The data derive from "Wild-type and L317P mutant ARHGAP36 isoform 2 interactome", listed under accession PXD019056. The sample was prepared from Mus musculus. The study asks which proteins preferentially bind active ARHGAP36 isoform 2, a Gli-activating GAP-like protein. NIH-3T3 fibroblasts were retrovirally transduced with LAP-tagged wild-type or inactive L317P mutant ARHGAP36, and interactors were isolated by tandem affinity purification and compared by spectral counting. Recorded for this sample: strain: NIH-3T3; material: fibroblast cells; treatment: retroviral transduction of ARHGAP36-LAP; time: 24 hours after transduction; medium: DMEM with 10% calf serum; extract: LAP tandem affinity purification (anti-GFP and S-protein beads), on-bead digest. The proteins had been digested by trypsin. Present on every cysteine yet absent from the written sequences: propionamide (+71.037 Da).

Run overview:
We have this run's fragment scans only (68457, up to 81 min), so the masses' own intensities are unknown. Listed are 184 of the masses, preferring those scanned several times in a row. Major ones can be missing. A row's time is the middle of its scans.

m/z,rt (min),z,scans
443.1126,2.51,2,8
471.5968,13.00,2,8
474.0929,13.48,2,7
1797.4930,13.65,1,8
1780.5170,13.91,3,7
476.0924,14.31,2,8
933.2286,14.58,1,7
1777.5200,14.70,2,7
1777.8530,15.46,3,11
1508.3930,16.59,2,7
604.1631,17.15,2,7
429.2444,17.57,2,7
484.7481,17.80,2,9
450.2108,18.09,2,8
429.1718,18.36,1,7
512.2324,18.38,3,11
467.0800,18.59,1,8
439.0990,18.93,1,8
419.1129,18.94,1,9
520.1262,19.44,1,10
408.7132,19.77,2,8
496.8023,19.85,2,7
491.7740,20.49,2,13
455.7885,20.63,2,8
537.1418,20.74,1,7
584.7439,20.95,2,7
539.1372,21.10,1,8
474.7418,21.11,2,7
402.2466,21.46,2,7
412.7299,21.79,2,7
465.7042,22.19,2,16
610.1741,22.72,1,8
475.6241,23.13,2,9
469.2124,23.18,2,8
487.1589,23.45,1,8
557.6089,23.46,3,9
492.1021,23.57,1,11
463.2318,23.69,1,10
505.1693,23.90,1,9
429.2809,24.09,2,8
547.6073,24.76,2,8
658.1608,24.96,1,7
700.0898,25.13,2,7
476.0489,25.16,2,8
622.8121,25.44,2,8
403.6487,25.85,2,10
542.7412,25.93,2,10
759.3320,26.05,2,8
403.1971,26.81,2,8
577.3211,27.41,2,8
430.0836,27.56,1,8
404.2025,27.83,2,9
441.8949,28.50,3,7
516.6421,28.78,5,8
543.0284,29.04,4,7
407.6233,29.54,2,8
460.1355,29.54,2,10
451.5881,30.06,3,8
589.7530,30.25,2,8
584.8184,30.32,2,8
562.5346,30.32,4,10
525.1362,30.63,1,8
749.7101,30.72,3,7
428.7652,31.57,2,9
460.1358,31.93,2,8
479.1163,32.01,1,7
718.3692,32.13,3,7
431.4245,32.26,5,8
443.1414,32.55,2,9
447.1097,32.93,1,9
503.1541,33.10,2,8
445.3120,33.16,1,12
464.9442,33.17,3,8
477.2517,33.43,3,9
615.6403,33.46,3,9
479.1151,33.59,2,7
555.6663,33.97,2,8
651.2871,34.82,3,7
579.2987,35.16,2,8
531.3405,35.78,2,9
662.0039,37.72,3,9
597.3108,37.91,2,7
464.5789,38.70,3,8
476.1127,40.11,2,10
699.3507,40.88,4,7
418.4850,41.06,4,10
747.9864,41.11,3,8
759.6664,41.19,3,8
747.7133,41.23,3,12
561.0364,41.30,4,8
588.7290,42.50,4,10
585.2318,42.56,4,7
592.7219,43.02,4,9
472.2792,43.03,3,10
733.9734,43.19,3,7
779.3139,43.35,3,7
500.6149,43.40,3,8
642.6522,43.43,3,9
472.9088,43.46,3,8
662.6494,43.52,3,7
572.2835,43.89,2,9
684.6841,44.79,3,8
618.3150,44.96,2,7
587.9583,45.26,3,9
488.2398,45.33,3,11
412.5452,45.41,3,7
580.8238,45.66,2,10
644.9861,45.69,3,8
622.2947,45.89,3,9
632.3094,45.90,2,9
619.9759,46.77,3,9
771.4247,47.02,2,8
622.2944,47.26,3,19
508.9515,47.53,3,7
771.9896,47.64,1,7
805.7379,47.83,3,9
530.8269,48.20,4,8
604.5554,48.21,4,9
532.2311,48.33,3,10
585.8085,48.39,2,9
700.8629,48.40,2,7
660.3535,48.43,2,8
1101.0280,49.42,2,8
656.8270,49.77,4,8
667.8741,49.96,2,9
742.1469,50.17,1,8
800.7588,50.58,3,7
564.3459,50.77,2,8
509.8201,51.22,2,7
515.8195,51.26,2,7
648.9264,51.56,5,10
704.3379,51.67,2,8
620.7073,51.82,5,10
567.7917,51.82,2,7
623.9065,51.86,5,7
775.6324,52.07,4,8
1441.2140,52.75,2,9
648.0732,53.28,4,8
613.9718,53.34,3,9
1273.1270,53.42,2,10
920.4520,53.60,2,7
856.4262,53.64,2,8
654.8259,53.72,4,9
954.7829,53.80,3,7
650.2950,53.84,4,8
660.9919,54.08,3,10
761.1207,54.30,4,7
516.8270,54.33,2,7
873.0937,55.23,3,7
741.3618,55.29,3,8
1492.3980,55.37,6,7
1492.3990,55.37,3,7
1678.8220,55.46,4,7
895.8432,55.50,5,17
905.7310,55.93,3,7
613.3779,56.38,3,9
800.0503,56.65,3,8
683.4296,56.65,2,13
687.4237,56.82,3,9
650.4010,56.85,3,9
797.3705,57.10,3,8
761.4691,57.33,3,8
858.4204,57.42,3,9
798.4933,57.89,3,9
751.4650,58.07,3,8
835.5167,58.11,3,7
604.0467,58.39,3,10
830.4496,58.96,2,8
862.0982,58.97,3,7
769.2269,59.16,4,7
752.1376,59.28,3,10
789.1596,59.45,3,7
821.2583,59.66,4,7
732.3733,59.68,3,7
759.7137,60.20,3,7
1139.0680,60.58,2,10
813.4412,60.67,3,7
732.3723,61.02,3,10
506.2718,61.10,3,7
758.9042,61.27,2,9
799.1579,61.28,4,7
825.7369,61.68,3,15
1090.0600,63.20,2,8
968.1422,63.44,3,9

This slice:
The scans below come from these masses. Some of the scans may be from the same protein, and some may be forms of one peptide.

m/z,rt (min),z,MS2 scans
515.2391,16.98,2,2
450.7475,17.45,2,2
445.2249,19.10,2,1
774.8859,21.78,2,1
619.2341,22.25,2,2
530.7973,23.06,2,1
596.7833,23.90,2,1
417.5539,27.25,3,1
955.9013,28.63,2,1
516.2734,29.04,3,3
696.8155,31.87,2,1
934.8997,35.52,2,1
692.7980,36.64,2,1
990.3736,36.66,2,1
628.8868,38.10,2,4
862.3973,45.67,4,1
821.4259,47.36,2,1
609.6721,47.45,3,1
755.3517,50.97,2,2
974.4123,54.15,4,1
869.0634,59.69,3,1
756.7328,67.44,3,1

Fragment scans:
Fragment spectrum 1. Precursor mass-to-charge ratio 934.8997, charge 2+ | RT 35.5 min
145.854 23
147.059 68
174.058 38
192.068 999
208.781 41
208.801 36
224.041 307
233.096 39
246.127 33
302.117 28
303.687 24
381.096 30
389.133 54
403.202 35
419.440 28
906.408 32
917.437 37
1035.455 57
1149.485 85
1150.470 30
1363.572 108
Assignments:
1363.572: y11+
1149.485: y9+
1035.455: y8+
389.133: b3-H2O+
233.096: b2+
403.202: y3+
906.408: y7+
First choice: MTCVDVNECSELNNR (prob. 90%)

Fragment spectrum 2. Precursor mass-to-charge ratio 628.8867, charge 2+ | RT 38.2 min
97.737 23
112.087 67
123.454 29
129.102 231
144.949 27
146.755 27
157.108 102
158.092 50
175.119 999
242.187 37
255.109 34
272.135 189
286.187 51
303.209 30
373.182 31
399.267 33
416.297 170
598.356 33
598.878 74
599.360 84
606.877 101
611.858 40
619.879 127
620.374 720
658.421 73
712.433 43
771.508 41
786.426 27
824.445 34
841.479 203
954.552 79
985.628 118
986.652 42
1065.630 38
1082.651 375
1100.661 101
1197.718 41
Assignments: none
First choice: none found

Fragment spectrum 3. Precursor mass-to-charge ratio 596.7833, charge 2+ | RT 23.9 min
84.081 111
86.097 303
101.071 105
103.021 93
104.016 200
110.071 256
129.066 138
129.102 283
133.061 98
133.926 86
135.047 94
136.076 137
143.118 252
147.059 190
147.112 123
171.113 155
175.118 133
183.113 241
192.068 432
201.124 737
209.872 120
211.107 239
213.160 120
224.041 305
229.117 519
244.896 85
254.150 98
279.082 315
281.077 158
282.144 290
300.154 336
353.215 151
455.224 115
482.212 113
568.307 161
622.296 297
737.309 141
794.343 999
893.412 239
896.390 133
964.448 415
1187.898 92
Assignments:
794.343: y8+
201.124: a2+
229.117: b2+
964.448: y10+
300.154: b3+
622.296: y6+
282.144: b3-H2O+
143.118: internal VA-CO
211.107: b2-H2O+
893.412: y9+
171.113: internal VA
175.118: y1+
First choice: EVAVGDSTGMAR (prob. 90%)

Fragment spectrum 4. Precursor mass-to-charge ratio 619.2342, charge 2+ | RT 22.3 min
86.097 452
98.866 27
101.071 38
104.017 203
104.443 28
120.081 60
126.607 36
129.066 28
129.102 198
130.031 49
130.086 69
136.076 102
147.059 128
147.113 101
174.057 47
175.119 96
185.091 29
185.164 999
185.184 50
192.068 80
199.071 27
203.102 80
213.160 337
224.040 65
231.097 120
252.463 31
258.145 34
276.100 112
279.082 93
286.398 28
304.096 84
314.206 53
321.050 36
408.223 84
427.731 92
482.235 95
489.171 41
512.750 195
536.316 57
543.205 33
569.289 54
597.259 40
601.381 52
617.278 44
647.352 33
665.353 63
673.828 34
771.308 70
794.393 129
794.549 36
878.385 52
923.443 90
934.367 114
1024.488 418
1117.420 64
Assignments:
147.059: a1+
934.367: y7+
276.100: a2+
136.076: imm(Y)
175.119: y1+
482.235: y4+
304.096: b2+
771.308: y6+
597.259: y5+
First choice: CEYCDSGYR (prob. 90%)
Probably mixed in: VITEEEKNFK (2+), giving y1+ 147.113, b2+ 213.160, b3+ 314.206, y3+ 408.223, y4+ 536.316, y7+ 923.443, y8+ 1024.488

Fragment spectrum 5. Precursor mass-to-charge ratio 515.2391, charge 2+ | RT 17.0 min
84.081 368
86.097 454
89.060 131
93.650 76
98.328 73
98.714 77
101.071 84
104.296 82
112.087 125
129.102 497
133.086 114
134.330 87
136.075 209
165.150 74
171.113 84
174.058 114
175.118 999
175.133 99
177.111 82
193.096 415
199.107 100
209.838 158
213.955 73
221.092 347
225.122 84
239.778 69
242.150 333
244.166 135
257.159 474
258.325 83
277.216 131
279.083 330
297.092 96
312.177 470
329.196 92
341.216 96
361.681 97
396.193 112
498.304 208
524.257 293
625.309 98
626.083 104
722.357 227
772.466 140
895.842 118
Assignments:
175.118: y1+
312.177: y2+
193.096: a2+
221.092: b2+
524.257: y4+
722.357: y6+
136.075: imm(Y)
112.087: imm(R-NH3)
396.193: y7-H2O++
625.309: y5+
361.681: y6++
First choice: GYSPTPDHR (prob. 99%)

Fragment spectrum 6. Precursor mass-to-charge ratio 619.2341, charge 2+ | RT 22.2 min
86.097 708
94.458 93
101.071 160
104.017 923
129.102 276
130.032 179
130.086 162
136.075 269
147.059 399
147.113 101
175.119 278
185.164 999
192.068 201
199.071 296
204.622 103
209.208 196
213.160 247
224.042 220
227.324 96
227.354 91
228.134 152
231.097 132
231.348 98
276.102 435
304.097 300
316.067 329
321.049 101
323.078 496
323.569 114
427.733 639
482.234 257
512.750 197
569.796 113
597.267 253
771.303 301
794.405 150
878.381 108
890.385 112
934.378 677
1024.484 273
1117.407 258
The same precursor as scan 4 and at about the same time. Recurring here: scan 4's b2+, y1+, y4+, y5+, y6+ and y7+.
Assignments:
934.378: y7+
276.102: a2+
147.059: a1+
771.303: y6+
304.097: b2+
175.119: y1+
136.075: imm(Y)
482.234: y4+
597.267: y5+
First choice: CEYCDSGYR (prob. 99%)

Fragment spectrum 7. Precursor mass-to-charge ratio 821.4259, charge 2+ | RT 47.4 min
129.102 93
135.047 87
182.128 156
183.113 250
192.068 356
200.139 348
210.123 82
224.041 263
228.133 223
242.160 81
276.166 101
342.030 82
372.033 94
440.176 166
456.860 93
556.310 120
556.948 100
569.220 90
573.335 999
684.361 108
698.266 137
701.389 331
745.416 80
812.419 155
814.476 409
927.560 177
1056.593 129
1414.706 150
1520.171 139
Assignments:
573.335: y5+
814.476: y7+
200.139: a2+
701.389: y6+
228.133: b2+
927.560: y8+
440.176: b4-NH3+
812.419: precursor-H2O++
1414.706: y12+
698.266: b6-NH3+
1056.593: y9+
556.310: y5-NH3+
684.361: y6-NH3+
276.166: y2+
569.220: b5-NH3+
210.123: b2-H2O+
First choice: QVNDEELLQPSLTR (prob. 99%)

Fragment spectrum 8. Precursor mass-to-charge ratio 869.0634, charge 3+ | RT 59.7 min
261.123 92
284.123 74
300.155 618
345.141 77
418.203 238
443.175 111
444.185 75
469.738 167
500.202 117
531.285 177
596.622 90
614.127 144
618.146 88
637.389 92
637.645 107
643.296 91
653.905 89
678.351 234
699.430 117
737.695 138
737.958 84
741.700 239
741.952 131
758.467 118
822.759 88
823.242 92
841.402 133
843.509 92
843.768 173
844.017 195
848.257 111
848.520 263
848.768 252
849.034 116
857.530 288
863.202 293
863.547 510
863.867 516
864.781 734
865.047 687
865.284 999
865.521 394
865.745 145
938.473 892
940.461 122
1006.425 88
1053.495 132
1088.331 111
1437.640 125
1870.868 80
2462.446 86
Assignments:
938.473: y7+
300.155: b3+
418.203: y3+
678.351: y5+
531.285: y4+
469.738: y7++
1053.495: y8+
1437.640: y12+
443.175: internal PETD
345.141: internal SEQ
284.123: internal GPE
First choice: DALVDFSEQYGPETDPYFIQDR (prob. 90%)

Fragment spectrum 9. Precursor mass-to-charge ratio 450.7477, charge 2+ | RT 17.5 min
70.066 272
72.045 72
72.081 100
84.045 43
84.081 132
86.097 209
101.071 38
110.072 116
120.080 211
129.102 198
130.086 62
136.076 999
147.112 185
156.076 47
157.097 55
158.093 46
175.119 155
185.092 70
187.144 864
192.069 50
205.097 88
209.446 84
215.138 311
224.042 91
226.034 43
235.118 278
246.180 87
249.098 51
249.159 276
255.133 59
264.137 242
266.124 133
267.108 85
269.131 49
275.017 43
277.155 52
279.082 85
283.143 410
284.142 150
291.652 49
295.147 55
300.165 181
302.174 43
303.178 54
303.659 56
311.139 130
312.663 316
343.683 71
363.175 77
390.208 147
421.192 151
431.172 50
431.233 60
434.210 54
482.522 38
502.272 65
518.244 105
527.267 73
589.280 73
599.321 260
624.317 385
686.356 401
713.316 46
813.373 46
Assignments:
187.144: a2+
686.356: y6+
215.138: b2+
70.066: imm(P)
599.321: y5+
86.097: imm(L/I)
300.165: y5++
175.119: y1+
343.683: y6++
502.272: y4+
431.233: y3+
303.178: y2+
291.652: y5-NH3++
158.093: y1-NH3+
302.174: b3+
84.045: imm(Q-NH3)
101.071: imm(Q)
First choice: TLSPAQQR (prob. 99%)

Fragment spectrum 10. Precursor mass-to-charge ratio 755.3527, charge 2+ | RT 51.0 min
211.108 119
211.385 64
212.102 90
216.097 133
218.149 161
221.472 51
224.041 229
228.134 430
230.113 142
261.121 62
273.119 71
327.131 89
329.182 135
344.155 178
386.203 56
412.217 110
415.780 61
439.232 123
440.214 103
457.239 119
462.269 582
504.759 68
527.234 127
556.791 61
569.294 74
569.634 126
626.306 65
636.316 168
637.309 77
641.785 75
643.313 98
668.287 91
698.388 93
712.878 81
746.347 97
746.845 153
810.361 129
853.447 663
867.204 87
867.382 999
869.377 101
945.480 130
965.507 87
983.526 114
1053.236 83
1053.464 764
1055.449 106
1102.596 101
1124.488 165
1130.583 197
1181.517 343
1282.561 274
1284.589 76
Assignments:
867.382: y7+
1053.464: y8+
462.269: y4+
228.134: b2+
1181.517: y10+
1282.561: y11+
344.155: internal NTGA
636.316: y5+
1124.488: y9+
218.149: y2+
746.845: precursor-NH3++
230.113: internal TGA
329.182: b3+
216.097: internal NT
810.361: y6+
527.234: y8++
439.232: b5-H2O+
457.239: b5+
211.108: b2-NH3+
440.214: b5-NH3+
643.313: b6+
746.347: precursor-H2O++
212.102: internal TGA-H2O
641.785: y11++
273.119: internal NTG
386.203: b4+
First choice: LNTGAWGCCPFAK (prob. 99%)

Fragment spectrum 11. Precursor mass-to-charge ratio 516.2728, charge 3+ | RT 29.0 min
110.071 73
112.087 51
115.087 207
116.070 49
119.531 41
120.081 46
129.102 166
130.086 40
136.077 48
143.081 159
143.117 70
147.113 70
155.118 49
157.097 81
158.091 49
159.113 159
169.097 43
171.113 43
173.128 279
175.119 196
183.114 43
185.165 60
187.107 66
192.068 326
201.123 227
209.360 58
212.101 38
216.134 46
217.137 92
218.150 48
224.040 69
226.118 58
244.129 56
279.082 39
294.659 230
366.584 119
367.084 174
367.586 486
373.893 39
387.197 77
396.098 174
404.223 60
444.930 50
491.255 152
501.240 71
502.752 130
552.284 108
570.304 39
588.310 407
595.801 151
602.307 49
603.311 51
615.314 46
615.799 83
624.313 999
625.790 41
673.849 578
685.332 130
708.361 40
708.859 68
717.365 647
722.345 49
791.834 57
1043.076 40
Assignments:
624.313: y11++
717.365: y13++
673.849: y12++
173.128: a2+
201.123: b2+
175.119: y1+
129.102: internal VG-CO
159.113: internal SV-CO
595.801: y10++
502.752: y8++
685.332: y6+
552.284: y9++
615.799: y11-NH3++
157.097: internal VG
708.859: y13-NH3++
187.107: internal SV
226.118: internal SVG-H2O
244.129: internal SVG
112.087: imm(R-NH3)
158.091: y1-NH3+
136.077: imm(Y)
615.314: y11-H2O++
169.097: internal SV-H2O
183.114: b2-H2O+
708.361: y13-H2O++
212.101: internal PN
First choice: LSVGSVYRPNQNGR (prob. 99%)

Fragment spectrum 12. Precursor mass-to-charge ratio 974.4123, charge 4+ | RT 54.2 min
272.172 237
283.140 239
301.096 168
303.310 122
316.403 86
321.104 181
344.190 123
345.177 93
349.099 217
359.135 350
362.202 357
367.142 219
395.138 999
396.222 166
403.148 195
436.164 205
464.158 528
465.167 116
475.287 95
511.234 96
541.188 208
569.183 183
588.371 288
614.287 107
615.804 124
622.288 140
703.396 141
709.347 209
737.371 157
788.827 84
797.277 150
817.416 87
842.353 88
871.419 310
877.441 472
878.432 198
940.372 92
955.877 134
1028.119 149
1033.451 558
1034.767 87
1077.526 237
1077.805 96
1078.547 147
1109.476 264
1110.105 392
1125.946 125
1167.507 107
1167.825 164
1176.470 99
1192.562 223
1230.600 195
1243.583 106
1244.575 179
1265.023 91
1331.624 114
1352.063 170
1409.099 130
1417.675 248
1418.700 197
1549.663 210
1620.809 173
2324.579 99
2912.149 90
Assignments:
395.138: b3+
1033.451: y25+++
877.441: y7+
362.202: y3+
588.371: y5+
1109.476: y27+++
1417.675: y12+
283.140: internal PNA
367.142: a3+
1549.663: y25++
709.347: y12++
541.188: a4+
403.148: internal CPM
569.183: b4+
1352.063: y21++
396.222: internal PNAI
797.277: b6+
703.396: y6+
344.190: y3-H2O+
1167.507: y28+++
511.234: internal PMPNA
475.287: y4+
345.177: y3-NH3+
940.372: b15++
First choice: YGCCPMPNAICCSDHLHCCPQDTVCDLIQSK (prob. 90%)

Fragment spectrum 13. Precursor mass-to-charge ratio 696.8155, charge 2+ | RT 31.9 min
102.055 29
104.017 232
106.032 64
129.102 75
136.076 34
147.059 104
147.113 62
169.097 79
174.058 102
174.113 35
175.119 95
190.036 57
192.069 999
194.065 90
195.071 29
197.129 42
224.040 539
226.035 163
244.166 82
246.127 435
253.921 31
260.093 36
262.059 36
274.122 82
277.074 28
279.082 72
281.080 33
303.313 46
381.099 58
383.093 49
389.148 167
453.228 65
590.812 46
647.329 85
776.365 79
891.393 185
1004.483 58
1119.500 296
Assignments:
246.127: a2+
1119.500: y9+
891.393: y7+
389.148: b3+
147.059: a1+
175.119: y1+
647.329: y5+
274.122: b2+
776.365: y6+
1004.483: y8+
102.055: imm(E)
First choice: CVDIDECAQVR (prob. 99%)

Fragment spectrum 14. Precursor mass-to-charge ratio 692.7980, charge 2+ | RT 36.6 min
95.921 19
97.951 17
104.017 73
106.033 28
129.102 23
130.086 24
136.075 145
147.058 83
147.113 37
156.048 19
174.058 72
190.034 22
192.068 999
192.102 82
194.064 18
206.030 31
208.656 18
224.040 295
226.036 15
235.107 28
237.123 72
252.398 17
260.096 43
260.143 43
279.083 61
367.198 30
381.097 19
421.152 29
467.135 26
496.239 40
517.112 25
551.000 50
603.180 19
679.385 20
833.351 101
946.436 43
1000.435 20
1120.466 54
Assignments:
136.075: imm(Y)
833.351: y6+
237.123: a2+
1120.466: y8+
946.436: y7+
496.239: y4+
147.113: y1+
367.198: y3+
421.152: b3-H2O+
130.086: y1-NH3+
129.102: y1-H2O+
First choice: YTCICYEGYK (prob. 99%)

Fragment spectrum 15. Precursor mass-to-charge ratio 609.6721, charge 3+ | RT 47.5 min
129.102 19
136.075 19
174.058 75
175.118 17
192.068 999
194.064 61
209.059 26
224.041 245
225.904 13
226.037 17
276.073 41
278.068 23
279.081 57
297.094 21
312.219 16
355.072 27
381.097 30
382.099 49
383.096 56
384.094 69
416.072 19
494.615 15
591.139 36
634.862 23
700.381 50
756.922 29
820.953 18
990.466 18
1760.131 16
Assignments:
700.381: y11++
756.922: y12++
634.862: y10++
820.953: y13++
175.118: y1+
First choice: VSQLMEWANKRPVIR (prob. 90%)

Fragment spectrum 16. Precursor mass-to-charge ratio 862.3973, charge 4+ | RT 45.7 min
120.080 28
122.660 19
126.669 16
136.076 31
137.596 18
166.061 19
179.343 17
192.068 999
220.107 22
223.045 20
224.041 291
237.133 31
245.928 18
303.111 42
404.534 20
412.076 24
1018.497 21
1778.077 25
Assignments: none
First choice: unassigned

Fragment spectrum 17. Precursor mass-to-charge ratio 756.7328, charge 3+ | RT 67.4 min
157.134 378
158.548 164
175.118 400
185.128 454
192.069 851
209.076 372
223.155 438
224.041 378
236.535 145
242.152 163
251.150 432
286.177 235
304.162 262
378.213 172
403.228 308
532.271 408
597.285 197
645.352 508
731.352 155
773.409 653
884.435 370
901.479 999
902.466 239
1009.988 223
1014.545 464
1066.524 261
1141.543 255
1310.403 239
Assignments:
901.479: y7+
773.409: y6+
645.352: y5+
1014.545: y8+
185.128: b2+
532.271: y4+
175.118: y1+
157.134: a2+
884.435: y7-NH3+
403.228: y3+
304.162: y2+
1066.524: b10-H2O+
1141.543: b11+
286.177: b3+
597.285: internal PLQEE
378.213: y6-H2O++
First choice: ALTPLQEEMAGLLQQIEVER (prob. 99%)

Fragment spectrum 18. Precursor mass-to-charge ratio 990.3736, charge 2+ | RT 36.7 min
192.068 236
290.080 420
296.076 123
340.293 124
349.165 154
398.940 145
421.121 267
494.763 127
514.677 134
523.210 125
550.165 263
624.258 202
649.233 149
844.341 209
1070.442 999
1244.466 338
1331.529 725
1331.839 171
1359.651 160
Assignments:
1070.442: y8+
1331.529: y10+
290.080: b2+
421.121: b3+
550.165: b4+
844.341: y6+
624.258: y4+
349.165: y2+
649.233: b5+
523.210: y3+
First choice: CDMEVSCPEGYTCCR (prob. 99%)

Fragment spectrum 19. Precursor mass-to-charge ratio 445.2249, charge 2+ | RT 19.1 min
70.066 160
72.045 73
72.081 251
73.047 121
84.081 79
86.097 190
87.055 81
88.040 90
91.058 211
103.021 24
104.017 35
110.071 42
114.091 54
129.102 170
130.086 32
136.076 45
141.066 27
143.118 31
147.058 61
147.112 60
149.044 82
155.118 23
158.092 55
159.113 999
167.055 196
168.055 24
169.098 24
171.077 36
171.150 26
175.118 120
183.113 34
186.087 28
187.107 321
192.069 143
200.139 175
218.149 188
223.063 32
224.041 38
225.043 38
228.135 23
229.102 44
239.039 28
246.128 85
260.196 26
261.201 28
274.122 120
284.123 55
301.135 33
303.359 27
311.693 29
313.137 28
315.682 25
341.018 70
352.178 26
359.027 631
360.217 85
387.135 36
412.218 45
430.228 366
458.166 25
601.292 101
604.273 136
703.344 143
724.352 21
Assignments:
159.113: a2+
430.228: y4+
187.107: b2+
72.081: imm(V)
218.149: y2+
200.139: y2-H2O+
129.102: y1-H2O+
70.066: imm(P)
703.344: y6+
604.273: y5+
274.122: internal VC
88.040: imm(D)
246.128: internal VC-CO
84.081: imm(K-NH3)
147.112: y1+
284.123: internal PDA
412.218: y4-H2O+
387.135: internal CPD
130.086: y1-NH3+
352.178: y6++
458.166: internal CPDA
169.098: b2-H2O+
First choice: SVVCPDAK (prob. 98%)

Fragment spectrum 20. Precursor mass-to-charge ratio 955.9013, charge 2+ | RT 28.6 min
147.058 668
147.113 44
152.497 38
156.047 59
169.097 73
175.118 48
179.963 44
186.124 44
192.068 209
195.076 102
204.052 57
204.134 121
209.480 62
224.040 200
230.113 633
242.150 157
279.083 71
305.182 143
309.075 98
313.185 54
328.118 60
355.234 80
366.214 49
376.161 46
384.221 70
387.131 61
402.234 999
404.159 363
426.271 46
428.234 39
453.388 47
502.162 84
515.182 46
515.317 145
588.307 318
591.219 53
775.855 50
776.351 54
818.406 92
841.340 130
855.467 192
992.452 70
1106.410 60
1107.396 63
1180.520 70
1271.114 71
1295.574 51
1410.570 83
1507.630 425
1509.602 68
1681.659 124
Assignments:
402.234: y4+
230.113: b2+
1507.630: y13+
404.159: b3+
515.317: y5+
305.182: y3+
841.340: y14++
204.134: y2+
818.406: y7+
502.162: internal CPDD
384.221: y4-H2O+
992.452: y8+
1180.520: y10+
387.131: b3-NH3+
376.161: a3+
186.124: y2-H2O+
147.113: y1+
First choice: TQCPDDSTCCELPTGK (prob. 99%)

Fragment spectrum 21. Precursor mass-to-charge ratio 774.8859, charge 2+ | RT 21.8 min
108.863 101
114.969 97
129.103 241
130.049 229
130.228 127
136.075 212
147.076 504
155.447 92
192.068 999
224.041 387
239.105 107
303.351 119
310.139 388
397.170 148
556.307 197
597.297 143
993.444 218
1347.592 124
Assignments:
147.076: y1+
310.139: y2+
130.049: y1-NH3+
136.075: imm(Y)
556.307: b5+
397.170: y3+
597.297: internal PGQSQV
First choice: VKEAQPGQSQVSYQ (prob. 90%)

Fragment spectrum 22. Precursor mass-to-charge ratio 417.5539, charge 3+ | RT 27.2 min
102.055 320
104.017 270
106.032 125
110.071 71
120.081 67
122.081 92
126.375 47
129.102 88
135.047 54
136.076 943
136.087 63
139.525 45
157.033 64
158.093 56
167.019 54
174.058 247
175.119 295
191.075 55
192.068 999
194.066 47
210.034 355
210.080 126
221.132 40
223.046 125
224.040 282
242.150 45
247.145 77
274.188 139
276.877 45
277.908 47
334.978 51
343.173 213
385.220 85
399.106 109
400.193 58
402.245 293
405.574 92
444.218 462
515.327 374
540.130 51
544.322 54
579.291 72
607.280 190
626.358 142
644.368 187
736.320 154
Assignments:
136.076: imm(Y)
444.218: b4+
515.327: y4+
102.055: imm(E)
175.119: y1+
402.245: y3+
343.173: b3+
607.280: b5+
644.368: y5+
736.320: b6+
626.358: y5-H2O+
274.188: y2+
385.220: y3-NH3+
158.093: y1-NH3+
242.150: internal LQ
First choice: RADTYELQVR (prob. 99%)

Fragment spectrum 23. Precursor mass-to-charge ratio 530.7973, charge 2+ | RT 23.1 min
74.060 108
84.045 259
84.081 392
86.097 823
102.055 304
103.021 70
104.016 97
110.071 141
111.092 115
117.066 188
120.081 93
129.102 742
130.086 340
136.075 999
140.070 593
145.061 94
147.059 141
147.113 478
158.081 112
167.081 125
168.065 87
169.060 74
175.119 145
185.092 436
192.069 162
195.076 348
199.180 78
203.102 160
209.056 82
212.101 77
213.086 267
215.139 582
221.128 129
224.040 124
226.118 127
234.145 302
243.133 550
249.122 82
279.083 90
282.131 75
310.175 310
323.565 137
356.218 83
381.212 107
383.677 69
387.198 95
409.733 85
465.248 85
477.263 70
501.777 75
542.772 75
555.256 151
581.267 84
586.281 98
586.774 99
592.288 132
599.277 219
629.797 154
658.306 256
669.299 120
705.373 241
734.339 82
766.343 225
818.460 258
Assignments:
86.097: imm(L/I)
129.102: y1-H2O+
215.139: a2+
243.133: b2+
147.113: y1+
84.081: imm(K-NH3)
130.086: y1-NH3+
102.055: imm(E)
234.145: y2+
84.045: imm(E-H2O)
818.460: y7+
705.373: y6+
592.288: y5+
465.248: y8-H2O++
409.733: y7++
356.218: b3+
477.263: y4+
First choice: LEIIDKDSK (prob. 99%)

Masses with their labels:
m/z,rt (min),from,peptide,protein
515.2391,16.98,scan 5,GYSPTPDHR,Ltbp1
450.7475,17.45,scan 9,TLSPAQQR,Timp1
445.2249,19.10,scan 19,SVVCPDAK,Grn
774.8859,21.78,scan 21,VKEAQPGQSQVSYQ,Ltbp1
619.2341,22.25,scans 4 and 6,CEYCDSGYR,Ltbp1
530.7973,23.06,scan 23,LEIIDKDSK,Clpb
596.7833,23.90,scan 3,EVAVGDSTGMAR,Loxl1
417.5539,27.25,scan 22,RADTYELQVR,Magt1
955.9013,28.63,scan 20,TQCPDDSTCCELPTGK,Grn
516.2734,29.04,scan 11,LSVGSVYRPNQNGR,Loxl1
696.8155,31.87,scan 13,CVDIDECAQVR,Ltbp1
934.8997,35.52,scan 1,MTCVDVNECSELNNR,Ltbp1
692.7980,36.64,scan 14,YTCICYEGYK,Ltbp1
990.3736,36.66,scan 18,CDMEVSCPEGYTCCR,Grn
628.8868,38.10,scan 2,not assigned,-
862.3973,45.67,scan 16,not assigned,-
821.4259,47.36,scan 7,QVNDEELLQPSLTR,Stx17
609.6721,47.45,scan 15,VSQLMEWANKRPVIR,Magt1
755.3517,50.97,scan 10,LNTGAWGCCPFAK,Grn
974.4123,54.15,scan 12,YGCCPMPNAICCSDHLHCCPQDTVCDLIQSK,Grn
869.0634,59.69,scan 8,DALVDFSEQYGPETDPYFIQDR,Ltbp1
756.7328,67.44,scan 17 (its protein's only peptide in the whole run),ALTPLQEEMAGLLQQIEVER,Mrpl46 (rests on one peptide)

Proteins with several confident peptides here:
- Scans 1, 4, 5, 6, 8, 13, 14 and 21: 7 peptides of Latent-transforming growth factor beta-binding protein 1 (Ltbp1, Q8CG19). These scans cover residues 503-516, 888-897, 905-915, 973-981, 1059-1067, 1582-1603 and 1649-1663 of its 1712 residues.
- Scans 3 and 11: 2 peptides of Lysyl oxidase homolog 1 (Loxl1, P97873). These scans cover residues 130-141 and 387-400 of its 607 residues.
- Scans 10, 12, 18, 19 and 20: 5 peptides of Progranulin (Grn, P28798). These scans cover residues 204-258 and 282-309 of its 589 residues.
- Scans 15 and 22: 2 peptides of Dolichyl-diphosphooligosaccharide--protein glycosyltransferase subunit MAGT1 (Magt1, Q9CQY5). These scans cover residues 41-55 and 150-159 of its 335 residues.